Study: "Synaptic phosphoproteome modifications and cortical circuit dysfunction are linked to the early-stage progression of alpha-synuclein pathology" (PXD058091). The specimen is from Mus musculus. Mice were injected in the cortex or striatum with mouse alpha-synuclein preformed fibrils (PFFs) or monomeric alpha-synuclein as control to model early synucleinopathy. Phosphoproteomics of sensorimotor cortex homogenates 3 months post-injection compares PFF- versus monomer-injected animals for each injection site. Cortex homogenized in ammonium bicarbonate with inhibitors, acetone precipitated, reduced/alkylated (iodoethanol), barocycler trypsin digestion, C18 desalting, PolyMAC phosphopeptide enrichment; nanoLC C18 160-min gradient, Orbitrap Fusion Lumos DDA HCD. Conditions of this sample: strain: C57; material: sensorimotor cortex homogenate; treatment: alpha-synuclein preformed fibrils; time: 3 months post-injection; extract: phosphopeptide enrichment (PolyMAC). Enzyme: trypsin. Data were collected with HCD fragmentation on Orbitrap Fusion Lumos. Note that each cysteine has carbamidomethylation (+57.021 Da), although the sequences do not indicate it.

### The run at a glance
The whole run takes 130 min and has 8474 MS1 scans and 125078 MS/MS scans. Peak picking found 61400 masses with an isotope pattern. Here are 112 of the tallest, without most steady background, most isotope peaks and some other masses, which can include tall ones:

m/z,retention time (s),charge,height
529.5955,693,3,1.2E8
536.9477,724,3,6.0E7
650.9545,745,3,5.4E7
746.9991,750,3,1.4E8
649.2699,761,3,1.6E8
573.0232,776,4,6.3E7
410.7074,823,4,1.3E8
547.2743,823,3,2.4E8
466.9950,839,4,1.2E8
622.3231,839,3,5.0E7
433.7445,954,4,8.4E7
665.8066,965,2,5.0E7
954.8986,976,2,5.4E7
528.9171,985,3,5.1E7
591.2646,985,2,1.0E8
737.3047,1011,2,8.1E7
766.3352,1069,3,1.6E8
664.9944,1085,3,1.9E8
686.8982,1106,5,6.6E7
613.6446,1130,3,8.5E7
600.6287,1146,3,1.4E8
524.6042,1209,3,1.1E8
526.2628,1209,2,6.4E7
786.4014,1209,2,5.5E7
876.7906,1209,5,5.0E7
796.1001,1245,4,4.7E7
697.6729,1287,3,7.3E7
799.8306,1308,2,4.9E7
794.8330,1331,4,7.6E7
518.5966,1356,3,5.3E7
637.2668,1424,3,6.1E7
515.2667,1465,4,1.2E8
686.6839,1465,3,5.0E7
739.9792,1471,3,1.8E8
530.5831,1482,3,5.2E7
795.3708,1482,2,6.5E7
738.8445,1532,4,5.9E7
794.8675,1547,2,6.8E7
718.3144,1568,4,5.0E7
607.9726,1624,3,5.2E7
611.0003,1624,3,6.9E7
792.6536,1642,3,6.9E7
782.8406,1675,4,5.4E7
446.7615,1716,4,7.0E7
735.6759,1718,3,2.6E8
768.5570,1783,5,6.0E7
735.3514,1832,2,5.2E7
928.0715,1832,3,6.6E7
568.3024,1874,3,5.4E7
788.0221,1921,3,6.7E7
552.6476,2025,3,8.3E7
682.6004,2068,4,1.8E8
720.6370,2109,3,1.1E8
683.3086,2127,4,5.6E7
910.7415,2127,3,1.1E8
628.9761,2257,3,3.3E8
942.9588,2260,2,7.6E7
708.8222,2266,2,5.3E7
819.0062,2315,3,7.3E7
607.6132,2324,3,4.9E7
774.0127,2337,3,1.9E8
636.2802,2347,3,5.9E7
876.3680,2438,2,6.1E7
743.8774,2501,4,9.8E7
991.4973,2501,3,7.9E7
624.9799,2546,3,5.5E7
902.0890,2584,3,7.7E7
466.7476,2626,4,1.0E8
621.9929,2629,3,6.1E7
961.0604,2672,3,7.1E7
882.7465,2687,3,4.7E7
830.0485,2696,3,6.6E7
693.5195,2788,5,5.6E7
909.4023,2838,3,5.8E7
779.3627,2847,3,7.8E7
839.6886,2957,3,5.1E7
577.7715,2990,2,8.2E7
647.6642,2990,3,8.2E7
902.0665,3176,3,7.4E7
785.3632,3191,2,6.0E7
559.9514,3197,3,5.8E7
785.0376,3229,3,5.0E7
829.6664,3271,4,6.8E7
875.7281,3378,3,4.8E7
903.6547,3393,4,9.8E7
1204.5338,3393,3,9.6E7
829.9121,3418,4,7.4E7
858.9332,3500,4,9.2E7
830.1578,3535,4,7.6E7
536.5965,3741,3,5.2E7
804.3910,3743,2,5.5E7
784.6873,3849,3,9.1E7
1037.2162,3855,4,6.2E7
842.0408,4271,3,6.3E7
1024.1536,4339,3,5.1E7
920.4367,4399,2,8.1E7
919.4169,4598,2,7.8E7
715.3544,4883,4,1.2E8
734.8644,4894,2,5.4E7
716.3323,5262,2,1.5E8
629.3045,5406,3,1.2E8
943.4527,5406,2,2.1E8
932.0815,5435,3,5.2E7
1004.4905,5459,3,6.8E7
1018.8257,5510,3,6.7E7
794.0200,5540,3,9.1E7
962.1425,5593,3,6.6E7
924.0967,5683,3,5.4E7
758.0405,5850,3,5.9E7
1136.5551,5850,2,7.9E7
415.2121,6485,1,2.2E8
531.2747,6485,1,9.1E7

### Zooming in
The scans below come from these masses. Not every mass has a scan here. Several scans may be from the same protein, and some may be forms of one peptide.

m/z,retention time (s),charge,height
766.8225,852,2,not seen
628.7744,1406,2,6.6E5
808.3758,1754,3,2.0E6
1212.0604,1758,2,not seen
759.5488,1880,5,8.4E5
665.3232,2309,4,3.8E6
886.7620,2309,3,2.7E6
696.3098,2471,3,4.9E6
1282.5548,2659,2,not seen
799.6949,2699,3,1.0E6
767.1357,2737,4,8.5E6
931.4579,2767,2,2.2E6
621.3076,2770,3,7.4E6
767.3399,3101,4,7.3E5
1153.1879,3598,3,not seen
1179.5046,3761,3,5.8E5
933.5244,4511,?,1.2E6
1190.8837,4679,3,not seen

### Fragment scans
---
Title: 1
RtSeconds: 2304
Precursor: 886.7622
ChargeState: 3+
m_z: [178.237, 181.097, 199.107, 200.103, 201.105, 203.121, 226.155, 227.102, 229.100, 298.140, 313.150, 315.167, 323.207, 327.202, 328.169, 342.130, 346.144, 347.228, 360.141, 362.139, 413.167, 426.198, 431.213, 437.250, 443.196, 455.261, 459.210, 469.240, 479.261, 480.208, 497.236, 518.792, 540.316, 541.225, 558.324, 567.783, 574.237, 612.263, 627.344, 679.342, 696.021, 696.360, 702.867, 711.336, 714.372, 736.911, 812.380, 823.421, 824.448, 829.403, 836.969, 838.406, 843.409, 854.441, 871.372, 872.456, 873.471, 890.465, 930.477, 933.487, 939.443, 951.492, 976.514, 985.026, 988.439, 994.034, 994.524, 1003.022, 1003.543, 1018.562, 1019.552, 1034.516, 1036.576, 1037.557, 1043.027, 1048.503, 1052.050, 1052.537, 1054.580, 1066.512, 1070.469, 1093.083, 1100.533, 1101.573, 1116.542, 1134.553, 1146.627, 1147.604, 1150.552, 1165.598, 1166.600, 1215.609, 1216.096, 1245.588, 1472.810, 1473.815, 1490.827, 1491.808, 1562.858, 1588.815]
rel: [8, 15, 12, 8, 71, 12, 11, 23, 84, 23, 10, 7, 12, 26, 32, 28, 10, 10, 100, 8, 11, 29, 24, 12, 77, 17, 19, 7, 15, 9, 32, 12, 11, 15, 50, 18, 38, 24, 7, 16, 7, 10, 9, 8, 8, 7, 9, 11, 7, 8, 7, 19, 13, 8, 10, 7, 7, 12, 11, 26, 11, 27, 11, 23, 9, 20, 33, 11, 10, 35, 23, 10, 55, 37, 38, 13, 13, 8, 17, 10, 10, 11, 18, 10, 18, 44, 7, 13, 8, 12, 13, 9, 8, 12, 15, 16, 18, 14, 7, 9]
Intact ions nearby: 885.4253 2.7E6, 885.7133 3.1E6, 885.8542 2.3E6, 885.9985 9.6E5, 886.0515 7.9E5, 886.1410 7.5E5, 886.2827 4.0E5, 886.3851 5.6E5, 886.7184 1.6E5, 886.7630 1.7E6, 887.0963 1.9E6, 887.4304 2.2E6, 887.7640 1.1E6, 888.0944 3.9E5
What it could be:
1. MPMVDPEAQAPTKQPPKSS(ph)PNTVK (fairly confident)
2. MPMVDPEAQAPTKQPPKS(ph)SPNTVK (doubtful)
Peaks accounted for (best match): internal PT-H2O 181.097; internal PT 199.107; internal AQ 200.103; a2+ 201.105; internal PK 226.155; internal PE 227.102; b2+ 229.100; internal PEA 298.140; internal PNT 313.150; internal NTV 315.167; internal PPK 323.207; internal PTK 327.202; internal PMV 328.169; b3-H2O+ 342.130; internal MVD 346.144; y3+ 347.228; b3+ 360.141; internal DPEA 413.167; internal PEAQ 426.198; a4+ 431.213; internal PMVD 443.196; internal PTKQ 455.261; b4+ 459.210; internal PEAQA 497.236; y10-H3PO4++ 518.792; y5-H2O+ 540.316; y5+ 558.324; y10++ 567.783; b5+ 574.237; y6-H3PO4+ 627.344; y7-H3PO4+ 714.372; b8+ 871.372; y19-H3PO4++ 994.034; y19-NH3++ 1034.516; y10-H3PO4+ 1036.576; y19++ 1043.027; b10+ 1070.469; y20++ 1100.533; y10-H2O+ 1116.542; y10+ 1134.553; y22-H3PO4++ 1166.600; y22++ 1215.609; y11-NH3+ 1245.588; y14-H3PO4+ 1490.827; y14+ 1588.815

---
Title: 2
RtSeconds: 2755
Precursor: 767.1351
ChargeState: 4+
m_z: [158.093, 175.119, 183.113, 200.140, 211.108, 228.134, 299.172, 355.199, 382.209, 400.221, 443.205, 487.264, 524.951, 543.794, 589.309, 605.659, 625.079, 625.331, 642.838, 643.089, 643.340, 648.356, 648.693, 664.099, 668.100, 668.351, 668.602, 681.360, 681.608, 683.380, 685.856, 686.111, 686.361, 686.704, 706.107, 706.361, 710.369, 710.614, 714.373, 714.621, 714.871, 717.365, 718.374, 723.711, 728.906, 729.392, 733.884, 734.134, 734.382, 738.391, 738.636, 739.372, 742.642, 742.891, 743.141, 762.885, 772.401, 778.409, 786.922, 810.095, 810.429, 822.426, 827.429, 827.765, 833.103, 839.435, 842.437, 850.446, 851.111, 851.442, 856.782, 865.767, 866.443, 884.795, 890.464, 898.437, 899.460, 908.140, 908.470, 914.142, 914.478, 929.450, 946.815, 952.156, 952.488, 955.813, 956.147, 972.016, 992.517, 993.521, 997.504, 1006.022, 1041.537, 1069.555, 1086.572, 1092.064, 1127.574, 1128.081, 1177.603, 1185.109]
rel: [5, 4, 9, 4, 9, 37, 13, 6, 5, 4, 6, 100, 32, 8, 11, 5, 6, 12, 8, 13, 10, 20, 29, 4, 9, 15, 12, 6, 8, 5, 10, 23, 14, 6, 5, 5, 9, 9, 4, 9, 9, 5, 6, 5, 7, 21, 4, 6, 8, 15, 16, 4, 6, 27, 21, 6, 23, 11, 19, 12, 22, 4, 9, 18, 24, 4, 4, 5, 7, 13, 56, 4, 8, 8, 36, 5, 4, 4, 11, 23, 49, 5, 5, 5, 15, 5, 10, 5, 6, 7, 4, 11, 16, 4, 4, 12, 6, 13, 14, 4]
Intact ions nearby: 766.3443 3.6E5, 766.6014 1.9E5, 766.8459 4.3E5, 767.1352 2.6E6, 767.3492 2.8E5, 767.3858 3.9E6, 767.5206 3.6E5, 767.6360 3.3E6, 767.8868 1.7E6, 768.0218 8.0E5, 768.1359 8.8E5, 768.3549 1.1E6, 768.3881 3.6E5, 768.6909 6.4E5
What it could be:
1. LNATAS(ph)LEQDKIEPPRAPRPQADPSAGR (leaning)
2. LNAT(ph)ASLEQDKIEPPRAPRPQADPSAGR (doubtful)
Peaks accounted for (best match): y1-NH3+ 158.093; y1+ 175.119; a2+ 200.140; b2-NH3+ 211.108; b2+ 228.134; b3+ 299.172; b4-H2O+ 382.209; b4+ 400.221; y5+ 487.264; y15+++ 524.951; y17+++ 605.659; y18+++ 648.356; y18+++ iso1 648.693; y13-NH3++ 681.360; y19+++ 686.704; y20+++ 729.392; y14++ 738.391; precursor-H3PO4++++ 742.642; precursor-NH3++++ 762.885; y21+++ 772.401; y15-NH3++ 778.409; y15++ 786.922; y22+++ 810.095; y22+++ iso1 810.429; y16-H2O++ 842.437; y16++ 851.442; y23+++ 865.767; y9+ 898.437

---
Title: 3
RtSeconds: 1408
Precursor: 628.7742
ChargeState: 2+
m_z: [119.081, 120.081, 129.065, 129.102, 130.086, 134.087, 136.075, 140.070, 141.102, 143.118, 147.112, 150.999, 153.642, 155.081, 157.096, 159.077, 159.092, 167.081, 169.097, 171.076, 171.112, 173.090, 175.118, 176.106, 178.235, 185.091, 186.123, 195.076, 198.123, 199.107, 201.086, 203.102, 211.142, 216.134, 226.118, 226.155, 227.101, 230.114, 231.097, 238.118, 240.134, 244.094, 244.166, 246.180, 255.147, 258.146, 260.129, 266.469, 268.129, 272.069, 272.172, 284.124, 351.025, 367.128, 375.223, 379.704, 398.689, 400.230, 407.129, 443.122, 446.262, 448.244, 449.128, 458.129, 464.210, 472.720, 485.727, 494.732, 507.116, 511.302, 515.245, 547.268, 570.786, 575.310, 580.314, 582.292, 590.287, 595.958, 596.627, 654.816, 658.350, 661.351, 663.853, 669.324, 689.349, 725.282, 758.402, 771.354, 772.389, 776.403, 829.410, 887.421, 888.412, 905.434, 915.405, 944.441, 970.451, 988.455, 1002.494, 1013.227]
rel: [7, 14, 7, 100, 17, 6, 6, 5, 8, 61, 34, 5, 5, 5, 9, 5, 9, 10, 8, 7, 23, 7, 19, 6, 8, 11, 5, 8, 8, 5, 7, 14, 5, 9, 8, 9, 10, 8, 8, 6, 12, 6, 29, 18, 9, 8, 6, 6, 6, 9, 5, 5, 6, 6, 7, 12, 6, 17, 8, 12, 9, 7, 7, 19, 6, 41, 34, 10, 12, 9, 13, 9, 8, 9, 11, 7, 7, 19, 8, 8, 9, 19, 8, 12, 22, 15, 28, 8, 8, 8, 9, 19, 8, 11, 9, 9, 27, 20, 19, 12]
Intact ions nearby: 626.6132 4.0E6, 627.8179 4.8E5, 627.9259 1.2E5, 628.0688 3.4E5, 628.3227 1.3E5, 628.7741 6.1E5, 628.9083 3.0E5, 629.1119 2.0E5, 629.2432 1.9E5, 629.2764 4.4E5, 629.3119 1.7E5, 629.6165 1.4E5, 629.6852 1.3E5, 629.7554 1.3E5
What it could be:
1. GITS(ph)ENEAEVK (leaning)
2. GIT(ph)SENEAEVK (doubtful)
Peaks accounted for (best match): y1-H2O+ 129.102; y1-NH3+ 130.086; a2+ 143.118; y1+ 147.112; b2+ 171.112; a3+ 244.166; y2+ 246.180; y3+ 375.223; y4+ 446.262; y9-H3PO4++ 494.732; y5+ 575.310; y6+ 689.349; y9-H3PO4+ 988.455

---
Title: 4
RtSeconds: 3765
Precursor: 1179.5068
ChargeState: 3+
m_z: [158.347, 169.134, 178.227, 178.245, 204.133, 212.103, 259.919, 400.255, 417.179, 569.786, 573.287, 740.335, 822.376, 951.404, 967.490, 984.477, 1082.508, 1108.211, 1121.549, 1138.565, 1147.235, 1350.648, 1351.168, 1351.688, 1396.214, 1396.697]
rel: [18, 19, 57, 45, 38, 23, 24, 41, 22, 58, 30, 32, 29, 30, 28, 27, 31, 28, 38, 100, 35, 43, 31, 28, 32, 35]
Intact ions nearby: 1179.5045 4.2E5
What it could be:
1. DGS(ph)GENLAAS(ph)QERLPSDGELPDPGPCAQQPVGK (doubtful)
2. DGS(ph)GENLAASQERLPS(ph)DGELPDPGPCAQQPVGK (doubtful)
3. DGSGENLAAS(ph)QERLPS(ph)DGELPDPGPCAQQPVGK (doubtful)
Peaks accounted for (best match): y2+ 204.133; y4+ 400.255; y11++ 569.786; y11-NH3+ 1121.549; y11+ 1138.565; y13+ 1350.648

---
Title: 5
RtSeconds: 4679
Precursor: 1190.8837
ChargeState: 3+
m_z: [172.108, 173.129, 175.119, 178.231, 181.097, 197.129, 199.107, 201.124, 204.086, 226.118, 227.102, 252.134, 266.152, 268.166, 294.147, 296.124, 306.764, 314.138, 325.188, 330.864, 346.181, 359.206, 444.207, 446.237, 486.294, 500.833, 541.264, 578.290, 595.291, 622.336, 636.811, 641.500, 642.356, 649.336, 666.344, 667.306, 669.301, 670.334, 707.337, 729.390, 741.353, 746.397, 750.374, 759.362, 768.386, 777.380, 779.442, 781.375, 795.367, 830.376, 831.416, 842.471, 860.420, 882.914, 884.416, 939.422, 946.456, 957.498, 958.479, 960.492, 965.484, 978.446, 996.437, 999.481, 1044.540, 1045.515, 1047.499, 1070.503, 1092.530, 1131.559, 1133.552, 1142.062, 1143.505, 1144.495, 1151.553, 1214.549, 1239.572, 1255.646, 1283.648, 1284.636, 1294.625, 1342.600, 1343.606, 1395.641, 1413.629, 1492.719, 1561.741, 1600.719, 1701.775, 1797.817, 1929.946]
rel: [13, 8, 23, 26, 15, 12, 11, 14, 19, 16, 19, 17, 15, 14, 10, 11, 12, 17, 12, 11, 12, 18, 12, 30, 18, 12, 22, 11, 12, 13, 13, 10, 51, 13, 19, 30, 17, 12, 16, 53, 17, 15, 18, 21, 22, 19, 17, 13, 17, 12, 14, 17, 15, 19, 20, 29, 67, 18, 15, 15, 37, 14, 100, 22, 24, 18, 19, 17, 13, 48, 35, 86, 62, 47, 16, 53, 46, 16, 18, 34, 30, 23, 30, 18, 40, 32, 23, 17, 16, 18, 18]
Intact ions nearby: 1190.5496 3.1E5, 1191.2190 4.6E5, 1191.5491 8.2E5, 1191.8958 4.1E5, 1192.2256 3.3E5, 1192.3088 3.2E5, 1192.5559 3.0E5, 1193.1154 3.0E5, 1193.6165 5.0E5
What it could be:
1. SLAPES(ph)VQTTPPAPSAQQTWAQAFGGSQGSSSSSR (doubtful)
2. SLAPESVQTT(ph)PPAPSAQQTWAQAFGGSQGSSSSSR (doubtful)
3. S(ph)LAPESVQTTPPAPSAQQTWAQAFGGSQGSSSSSR (doubtful)
4. SLAPESVQT(ph)TPPAPSAQQTWAQAFGGSQGSSSSSR (doubtful)
Peaks accounted for (best match): a2+ 173.129; y1+ 175.119; b2+ 201.124; internal PPA 266.152; b7-H3PO4+ 666.344; y7+ 667.306; y8+ 795.367; y10+ 939.422; y11+ 996.437; y12+ 1143.505; y13+ 1214.549; y14+ 1342.600; y14+ iso1 1343.606; y15-H2O+ 1395.641; y15+ 1413.629

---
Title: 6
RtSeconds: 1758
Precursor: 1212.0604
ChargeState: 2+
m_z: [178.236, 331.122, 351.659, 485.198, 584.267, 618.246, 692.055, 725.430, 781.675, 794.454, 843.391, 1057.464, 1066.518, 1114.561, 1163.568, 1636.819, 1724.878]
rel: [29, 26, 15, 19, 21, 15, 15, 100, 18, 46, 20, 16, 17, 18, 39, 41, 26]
What it could be:
1. SQDATVSPGSEQSEKS(ph)PGPIVSR (tentative)
Peaks accounted for: b3+ 331.122; b5-H2O+ 485.198; b6-H2O+ 584.267; y7+ 725.430; y8-H3PO4+ 794.454; b9+ 843.391; y16-H3PO4+ 1636.819

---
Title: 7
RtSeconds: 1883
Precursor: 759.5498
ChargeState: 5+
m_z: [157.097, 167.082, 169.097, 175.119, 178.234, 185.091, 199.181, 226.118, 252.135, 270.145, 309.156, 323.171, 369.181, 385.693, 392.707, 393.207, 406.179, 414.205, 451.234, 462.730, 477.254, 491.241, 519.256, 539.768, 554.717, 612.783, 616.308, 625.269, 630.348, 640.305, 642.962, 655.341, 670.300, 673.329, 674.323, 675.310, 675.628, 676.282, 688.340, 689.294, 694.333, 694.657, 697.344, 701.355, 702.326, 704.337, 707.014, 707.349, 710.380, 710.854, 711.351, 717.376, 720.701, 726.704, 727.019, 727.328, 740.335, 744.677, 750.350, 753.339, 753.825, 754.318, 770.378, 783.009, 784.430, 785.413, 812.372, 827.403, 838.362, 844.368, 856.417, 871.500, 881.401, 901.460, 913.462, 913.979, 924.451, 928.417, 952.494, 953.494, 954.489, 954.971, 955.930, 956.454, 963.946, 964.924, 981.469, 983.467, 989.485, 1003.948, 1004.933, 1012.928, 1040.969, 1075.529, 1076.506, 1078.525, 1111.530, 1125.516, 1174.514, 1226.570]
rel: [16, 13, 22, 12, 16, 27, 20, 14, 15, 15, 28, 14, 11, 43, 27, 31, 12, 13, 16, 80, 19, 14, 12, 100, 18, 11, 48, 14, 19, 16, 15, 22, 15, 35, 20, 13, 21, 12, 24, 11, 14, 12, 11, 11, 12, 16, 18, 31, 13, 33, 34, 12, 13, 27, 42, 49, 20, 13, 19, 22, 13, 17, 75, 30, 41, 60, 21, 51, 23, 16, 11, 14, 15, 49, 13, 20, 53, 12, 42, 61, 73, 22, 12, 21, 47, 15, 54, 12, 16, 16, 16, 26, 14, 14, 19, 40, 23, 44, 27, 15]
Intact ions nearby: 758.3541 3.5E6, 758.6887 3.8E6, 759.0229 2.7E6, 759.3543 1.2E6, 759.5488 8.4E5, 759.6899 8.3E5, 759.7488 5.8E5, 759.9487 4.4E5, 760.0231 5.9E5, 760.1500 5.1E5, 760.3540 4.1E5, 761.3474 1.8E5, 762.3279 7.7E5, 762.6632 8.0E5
What it could be:
1. RRDSDMAS(ph)HIQQPGGHGNPGPAPSPSPGPGPGPGASER as its M+1 isotope (tentative)
2. RRDS(ph)DMASHIQQPGGHGNPGPAPSPSPGPGPGPGASER as its M+1 isotope (doubtful)
Peaks accounted for (best match): y1+ 175.119; internal GPA 226.118; internal PGP 252.135; internal PGPG 309.156; internal PGPA 323.171; y8++ 385.693; y9++ 414.205; y10++ 462.730; y11++ 491.241; y5+ 519.256; y12++ 539.768; y6+ 616.308; b10++ 625.269; b11-H3PO4++ 640.305; y7+ 673.329; b18+++ 675.628; b11++ 689.294; b12-H3PO4++ 704.337; y8-NH3+ 753.339; y8+ 770.378; b22+++ 783.009; y9+ 827.403; b24+++ 844.368; y10+ 924.451; b18-H3PO4++ 963.946; y11+ 981.469; b18++ 1012.928; b20-H3PO4++ 1040.969; y12+ 1078.525

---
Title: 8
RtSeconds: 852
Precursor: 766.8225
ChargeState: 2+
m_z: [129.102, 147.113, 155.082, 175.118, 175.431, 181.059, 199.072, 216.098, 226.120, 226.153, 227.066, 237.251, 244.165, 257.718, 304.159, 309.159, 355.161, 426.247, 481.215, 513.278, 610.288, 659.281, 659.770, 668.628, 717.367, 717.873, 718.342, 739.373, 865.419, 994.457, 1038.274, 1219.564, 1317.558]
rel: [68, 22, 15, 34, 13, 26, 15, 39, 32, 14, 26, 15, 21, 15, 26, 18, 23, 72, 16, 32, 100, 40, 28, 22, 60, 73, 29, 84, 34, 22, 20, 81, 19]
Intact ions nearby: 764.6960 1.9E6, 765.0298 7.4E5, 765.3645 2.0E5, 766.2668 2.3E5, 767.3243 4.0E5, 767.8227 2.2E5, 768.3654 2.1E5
What it could be:
1. SQPGAEGS(ph)PESPPGR (confident)
Peaks accounted for: internal PG 155.082; y1+ 175.118; b2-NH3+ 199.072; b2+ 216.098; internal QP 226.120; internal PGAE 355.161; y4+ 426.247; y5+ 513.278; y13-H3PO4++ 610.288; y13++ 659.281; y7+ 739.373; y9-H3PO4+ 865.419; y10-H3PO4+ 994.457; y13-H3PO4+ 1219.564; y13+ 1317.558

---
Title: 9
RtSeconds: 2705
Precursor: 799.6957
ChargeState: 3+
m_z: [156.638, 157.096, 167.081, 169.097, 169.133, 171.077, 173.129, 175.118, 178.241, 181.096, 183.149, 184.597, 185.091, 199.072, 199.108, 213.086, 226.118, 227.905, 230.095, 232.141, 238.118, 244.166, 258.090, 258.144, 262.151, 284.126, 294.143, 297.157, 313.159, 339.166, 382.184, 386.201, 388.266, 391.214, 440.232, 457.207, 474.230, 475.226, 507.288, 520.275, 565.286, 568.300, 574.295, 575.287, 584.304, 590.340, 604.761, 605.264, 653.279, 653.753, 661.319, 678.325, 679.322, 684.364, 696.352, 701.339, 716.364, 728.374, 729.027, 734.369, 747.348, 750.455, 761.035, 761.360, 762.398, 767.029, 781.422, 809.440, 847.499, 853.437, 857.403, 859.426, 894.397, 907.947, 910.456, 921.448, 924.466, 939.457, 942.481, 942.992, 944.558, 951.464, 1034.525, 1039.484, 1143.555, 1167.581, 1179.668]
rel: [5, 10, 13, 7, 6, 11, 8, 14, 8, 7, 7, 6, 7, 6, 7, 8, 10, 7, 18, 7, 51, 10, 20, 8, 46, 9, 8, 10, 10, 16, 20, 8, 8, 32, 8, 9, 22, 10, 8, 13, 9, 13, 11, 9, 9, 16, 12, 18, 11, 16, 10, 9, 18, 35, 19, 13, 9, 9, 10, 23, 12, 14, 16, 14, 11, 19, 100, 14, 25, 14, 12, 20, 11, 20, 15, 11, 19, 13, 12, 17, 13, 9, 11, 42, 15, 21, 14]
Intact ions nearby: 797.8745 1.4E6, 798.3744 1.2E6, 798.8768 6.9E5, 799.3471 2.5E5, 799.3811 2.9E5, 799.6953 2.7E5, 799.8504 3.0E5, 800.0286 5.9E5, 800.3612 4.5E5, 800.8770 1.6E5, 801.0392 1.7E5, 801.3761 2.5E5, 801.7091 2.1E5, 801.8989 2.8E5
What it could be:
1. RS(ph)SS(ph)PAELELKDDLQQAHGR (tentative)
2. RSS(ph)S(ph)PAELELKDDLQQAHGR (tentative)
Peaks accounted for (best match): y1+ 175.118; y2+ 232.141; b3-H3PO4+ 313.159; y4+ 440.232; y5+ 568.300; y10-H2O++ 575.287; y10++ 584.304; y6-NH3+ 679.322; y6+ 696.352; precursor-H3PO4+++ 767.029; y7+ 809.440; y15-NH3++ 853.437; y16++ 910.456; y8+ 924.466; y9+ 1039.484; y10+ 1167.581

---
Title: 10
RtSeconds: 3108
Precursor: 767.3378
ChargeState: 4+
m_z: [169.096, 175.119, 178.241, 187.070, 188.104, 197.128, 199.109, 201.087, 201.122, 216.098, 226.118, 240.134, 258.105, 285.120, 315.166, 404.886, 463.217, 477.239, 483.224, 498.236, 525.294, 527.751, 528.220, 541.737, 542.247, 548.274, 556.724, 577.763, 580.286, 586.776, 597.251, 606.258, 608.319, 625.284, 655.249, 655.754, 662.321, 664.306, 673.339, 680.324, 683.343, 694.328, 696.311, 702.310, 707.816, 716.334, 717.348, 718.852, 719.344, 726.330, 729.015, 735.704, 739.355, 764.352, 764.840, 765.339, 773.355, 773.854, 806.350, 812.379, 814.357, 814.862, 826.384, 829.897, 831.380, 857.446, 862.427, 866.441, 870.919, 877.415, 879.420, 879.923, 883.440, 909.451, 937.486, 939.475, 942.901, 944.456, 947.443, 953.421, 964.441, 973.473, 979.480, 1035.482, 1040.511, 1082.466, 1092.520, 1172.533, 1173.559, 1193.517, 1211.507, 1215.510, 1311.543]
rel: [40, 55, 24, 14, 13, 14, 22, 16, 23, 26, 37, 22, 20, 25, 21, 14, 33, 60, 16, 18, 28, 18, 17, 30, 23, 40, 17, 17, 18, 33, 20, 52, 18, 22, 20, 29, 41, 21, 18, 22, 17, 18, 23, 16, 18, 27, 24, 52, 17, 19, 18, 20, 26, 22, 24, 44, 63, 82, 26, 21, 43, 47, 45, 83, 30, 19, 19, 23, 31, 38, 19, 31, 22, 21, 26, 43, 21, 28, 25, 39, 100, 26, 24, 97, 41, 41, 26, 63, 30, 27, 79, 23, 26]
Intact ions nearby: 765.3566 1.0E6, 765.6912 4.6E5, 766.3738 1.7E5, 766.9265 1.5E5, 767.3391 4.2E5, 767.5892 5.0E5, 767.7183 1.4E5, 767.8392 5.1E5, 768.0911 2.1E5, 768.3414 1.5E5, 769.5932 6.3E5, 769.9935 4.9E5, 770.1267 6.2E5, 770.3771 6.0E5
What it could be:
1. VGGTNHGGGS(ph)FEEVLNSTAHASSQNASAGSR (leaning)
2. VGGT(ph)NHGGGSFEEVLNSTAHASSQNASAGSR (doubtful)
Peaks accounted for (best match): y1+ 175.119; internal TN-CO 188.104; internal TN 216.098; b4+ 315.166; y5+ 477.239; b12-H3PO4++ 541.737; y6+ 548.274; y12-H2O++ 577.763; y12++ 586.776; b7-NH3+ 606.258; b13++ 655.249; b13++ iso1 655.754; y7+ 662.321; y14-NH3++ 664.306; b8+ 680.324; y15-NH3++ 707.816; y15++ 716.334; y16-H2O++ 764.352; y16-NH3++ 764.840; y16-NH3++ iso1 765.339; y16++ 773.355; y16++ iso1 773.854; b10-H3PO4+ 806.350; y17++ 829.897; y18-NH3++ 870.919; y9+ 877.415; y18++ 879.420; y18++ iso1 879.923; b11-H3PO4+ 953.421; y10+ 964.441; y11+ 1035.482; b12-H3PO4+ 1082.466; y12+ 1172.533; y24-H3PO4++ 1173.559; b13-H3PO4+ 1211.507

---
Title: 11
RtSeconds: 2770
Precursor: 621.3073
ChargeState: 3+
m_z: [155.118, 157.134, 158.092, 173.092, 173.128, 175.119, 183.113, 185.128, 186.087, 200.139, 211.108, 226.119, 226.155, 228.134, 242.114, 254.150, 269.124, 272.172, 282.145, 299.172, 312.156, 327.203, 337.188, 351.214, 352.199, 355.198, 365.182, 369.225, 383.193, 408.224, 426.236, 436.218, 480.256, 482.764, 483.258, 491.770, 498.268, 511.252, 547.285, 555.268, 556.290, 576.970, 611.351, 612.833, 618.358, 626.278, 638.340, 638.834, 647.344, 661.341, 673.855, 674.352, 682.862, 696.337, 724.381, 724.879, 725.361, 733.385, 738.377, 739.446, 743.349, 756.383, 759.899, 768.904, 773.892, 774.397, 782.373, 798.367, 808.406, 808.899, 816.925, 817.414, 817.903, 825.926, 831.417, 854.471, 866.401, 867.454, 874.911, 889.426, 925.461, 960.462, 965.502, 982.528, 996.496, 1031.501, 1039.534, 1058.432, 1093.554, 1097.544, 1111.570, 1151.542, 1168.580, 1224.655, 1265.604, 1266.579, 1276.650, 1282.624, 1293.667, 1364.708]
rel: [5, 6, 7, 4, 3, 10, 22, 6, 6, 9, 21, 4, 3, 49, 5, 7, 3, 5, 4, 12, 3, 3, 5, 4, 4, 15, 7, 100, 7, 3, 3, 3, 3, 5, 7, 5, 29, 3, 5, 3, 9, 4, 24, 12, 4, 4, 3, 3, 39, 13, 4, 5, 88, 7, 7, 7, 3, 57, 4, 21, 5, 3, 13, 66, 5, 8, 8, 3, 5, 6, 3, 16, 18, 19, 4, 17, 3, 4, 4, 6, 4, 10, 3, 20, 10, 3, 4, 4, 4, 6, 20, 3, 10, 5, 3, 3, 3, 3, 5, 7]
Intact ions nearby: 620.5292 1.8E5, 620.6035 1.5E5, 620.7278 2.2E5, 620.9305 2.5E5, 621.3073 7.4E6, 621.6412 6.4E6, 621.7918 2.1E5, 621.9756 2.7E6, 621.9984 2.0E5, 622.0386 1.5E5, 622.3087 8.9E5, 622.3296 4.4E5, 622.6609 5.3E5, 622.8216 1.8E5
What it could be:
1. LNATAS(ph)LEQDKIEPPR (confident)
Peaks accounted for: y1-NH3+ 158.092; internal AT 173.092; y1+ 175.119; internal NA 186.087; a2+ 200.139; b2-NH3+ 211.108; b2+ 228.134; y2+ 272.172; b3-NH3+ 282.145; b3+ 299.172; y3-H2O+ 351.214; y3-NH3+ 352.199; y3+ 369.225; b4-NH3+ 383.193; y4-H2O+ 480.256; y8-H2O++ 482.764; y8-NH3++ 483.258; y8++ 491.770; y4+ 498.268; y9-H2O++ 547.285; y9++ 556.290; y5+ 611.351; y10++ 612.833; b11++ 626.278; y11-H3PO4++ 647.344; y12-H3PO4++ 682.862; y11++ 696.337; y13-H3PO4++ 733.385; y6+ 739.446; y14-H3PO4++ 768.904; y13++ 782.373; y15-H3PO4++ 825.926; y7+ 854.471; y15-NH3++ 866.401; y15++ 874.911; y8-NH3+ 965.502; y8+ 982.528; y9-H2O+ 1093.554; y9+ 1111.570; y10+ 1224.655; y11-H3PO4+ 1293.667; y12-H3PO4+ 1364.708

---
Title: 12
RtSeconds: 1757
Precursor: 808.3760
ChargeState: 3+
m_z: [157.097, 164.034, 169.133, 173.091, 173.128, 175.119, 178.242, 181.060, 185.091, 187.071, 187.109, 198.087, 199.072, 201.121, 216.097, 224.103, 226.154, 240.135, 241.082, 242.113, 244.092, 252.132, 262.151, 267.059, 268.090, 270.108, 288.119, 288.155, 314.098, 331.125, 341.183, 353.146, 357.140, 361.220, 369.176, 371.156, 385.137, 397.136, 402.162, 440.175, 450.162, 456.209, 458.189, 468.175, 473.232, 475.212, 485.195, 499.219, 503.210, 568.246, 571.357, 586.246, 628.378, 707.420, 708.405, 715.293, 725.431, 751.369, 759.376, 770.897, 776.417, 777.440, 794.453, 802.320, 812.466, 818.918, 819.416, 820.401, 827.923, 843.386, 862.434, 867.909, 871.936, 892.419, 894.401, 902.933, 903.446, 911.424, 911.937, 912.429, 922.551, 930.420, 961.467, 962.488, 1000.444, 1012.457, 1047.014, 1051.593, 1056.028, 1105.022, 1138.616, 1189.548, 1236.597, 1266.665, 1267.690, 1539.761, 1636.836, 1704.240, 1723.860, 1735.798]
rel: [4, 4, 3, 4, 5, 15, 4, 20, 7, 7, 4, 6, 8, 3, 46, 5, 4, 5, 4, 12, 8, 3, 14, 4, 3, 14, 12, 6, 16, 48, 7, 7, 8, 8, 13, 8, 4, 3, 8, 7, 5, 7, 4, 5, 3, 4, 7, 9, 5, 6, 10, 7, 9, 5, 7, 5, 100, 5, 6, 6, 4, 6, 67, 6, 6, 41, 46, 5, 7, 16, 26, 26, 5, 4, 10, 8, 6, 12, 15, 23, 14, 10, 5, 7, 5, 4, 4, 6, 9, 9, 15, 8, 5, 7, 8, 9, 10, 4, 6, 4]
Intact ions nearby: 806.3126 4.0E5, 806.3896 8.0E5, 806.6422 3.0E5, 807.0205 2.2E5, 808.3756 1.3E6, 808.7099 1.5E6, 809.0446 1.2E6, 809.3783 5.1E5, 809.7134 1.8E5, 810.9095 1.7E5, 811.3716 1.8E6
What it could be:
1. SQDATVSPGSEQSEKS(ph)PGPIVSR (confident)
Peaks accounted for: internal SP-CO 157.097; internal AT 173.091; y1+ 175.119; internal SP 185.091; internal DA 187.071; internal VS 187.109; b2-H2O+ 198.087; b2-NH3+ 199.072; b2+ 216.097; internal SPG-H2O 224.103; internal SPG 242.113; internal QD 244.092; internal PGP 252.132; y2+ 262.151; internal DAT-H2O 270.108; internal DAT 288.119; internal TVS 288.155; b3-NH3+ 314.098; b3+ 331.125; internal VSPG 341.183; y3+ 361.220; internal PGSE 371.156; b4-NH3+ 385.137; b4+ 402.162; internal QSEK 473.232; a5+ 475.212; b5-H2O+ 485.195; internal PGSEQ 499.219; b5+ 503.210; y5+ 571.357; internal PGSEQS 586.246; y6+ 628.378; y7-H2O+ 707.420; y7-NH3+ 708.405; y7+ 725.431; y8-H3PO4+ 794.453; y16-H3PO4++ 818.918; y16-H3PO4++ iso1 819.416; b9+ 843.386; y17-H3PO4++ 862.434; y16++ 867.909; y17++ 911.424; y9-H3PO4+ 922.551; b10+ 930.420; y19-H3PO4++ 962.488; y10-H3PO4+ 1051.593; y11-H3PO4+ 1138.616; y11+ 1236.597; y16-H3PO4+ 1636.836; y17-H3PO4+ 1723.860

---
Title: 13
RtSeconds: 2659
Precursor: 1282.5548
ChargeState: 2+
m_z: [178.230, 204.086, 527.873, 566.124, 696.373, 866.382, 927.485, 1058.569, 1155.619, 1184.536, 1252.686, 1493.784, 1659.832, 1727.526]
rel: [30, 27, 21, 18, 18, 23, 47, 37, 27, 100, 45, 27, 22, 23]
What it could be:
1. (ac)-MNSGT(ph)PPPS(ph)PSGPPPPPAPQPQAR (leaning)
2. (ac)-MNS(ph)GTPPPS(ph)PSGPPPPPAPQPQAR (doubtful)
Peaks accounted for (best match): y6+ 696.373; y19-H3PO4++ 927.485; y10+ 1058.569; y11+ 1155.619; y12+ 1252.686; y15+ 1493.784; y17-H3PO4+ 1659.832

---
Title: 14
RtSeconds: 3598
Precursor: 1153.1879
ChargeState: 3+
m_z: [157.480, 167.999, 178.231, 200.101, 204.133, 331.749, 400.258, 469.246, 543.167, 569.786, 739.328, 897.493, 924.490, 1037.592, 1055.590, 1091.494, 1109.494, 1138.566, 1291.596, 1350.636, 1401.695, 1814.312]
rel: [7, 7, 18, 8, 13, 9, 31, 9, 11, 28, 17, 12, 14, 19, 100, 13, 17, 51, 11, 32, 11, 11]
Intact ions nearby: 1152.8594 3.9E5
What it could be:
1. DGSGENLAAS(ph)QERLPSDGELPDPGPCAQQPVGK as its M+1 isotope (doubtful)
2. DGSGENLAASQERLPS(ph)DGELPDPGPCAQQPVGK as its M+1 isotope (doubtful)
3. DGS(ph)GENLAASQERLPSDGELPDPGPCAQQPVGK as its M+1 isotope (doubtful)
Peaks accounted for (best match): y2+ 204.133; y4+ 400.258; b6-NH3+ 543.167; y11++ 569.786; y11+ 1138.566; y13+ 1350.636

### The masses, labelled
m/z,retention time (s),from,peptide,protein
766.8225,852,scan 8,SQPGAEGS(ph)PESPPGR,Chrm1
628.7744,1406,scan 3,GITS(ph)ENEAEVK (site uncertain),Wfs1
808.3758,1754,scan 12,SQDATVSPGSEQSEKS(ph)PGPIVSR,Zc3hc1
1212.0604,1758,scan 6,SQDATVSPGSEQSEKS(ph)PGPIVSR (uncertain),"Zc3hc1, if the peptide is right"
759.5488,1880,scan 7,RRDSDMAS(ph)HIQQPGGHGNPGPAPSPSPGPGPGPGASER as its M+1 isotope (site uncertain),Slc7a10
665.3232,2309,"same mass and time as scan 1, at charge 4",MPMVDPEAQAPTKQPPKSS(ph)PNTVK (site uncertain),Chrm1
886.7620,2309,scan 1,MPMVDPEAQAPTKQPPKSS(ph)PNTVK (site uncertain),Chrm1
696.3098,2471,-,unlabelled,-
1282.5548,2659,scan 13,(ac)-MNSGT(ph)PPPS(ph)PSGPPPPPAPQPQAR (site uncertain),Wfs1
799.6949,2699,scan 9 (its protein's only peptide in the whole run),RS(ph)SS(ph)PAELELKDDLQQAHGR (site uncertain),Ralgapa2 (rests on one peptide)
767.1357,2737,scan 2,LNATAS(ph)LEQDKIEPPRAPRPQADPSAGR (site uncertain),Wfs1
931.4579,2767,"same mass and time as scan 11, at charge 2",LNATAS(ph)LEQDKIEPPR,Wfs1
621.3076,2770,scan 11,LNATAS(ph)LEQDKIEPPR,Wfs1
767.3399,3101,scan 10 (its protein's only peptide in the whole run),VGGTNHGGGS(ph)FEEVLNSTAHASSQNASAGSR (site uncertain),Tpd52l1 (rests on one peptide)
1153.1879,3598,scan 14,DGSGENLAAS(ph)QERLPSDGELPDPGPCAQQPVGK as its M+1 isotope (only a guess),"Bltp3a, if the peptide is right"
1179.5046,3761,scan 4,DGS(ph)GENLAAS(ph)QERLPSDGELPDPGPCAQQPVGK (only a guess),"Bltp3a, if the peptide is right"
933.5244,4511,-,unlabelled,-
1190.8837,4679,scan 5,SLAPES(ph)VQTTPPAPSAQQTWAQAFGGSQGSSSSSR (site uncertain),Bltp3a

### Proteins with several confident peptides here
- Scans 1 and 8: 2 peptides of Muscarinic acetylcholine receptor M1 (Chrm1, P12657). These scans cover residues 244-258 and 304-327 of its 460 residues.
- Scans 2, 3, 11 and 13: 4 peptides of Wolframin (Wfs1, P56695). These scans cover residues 1-24, 27-54 and 155-165 of its 890 residues.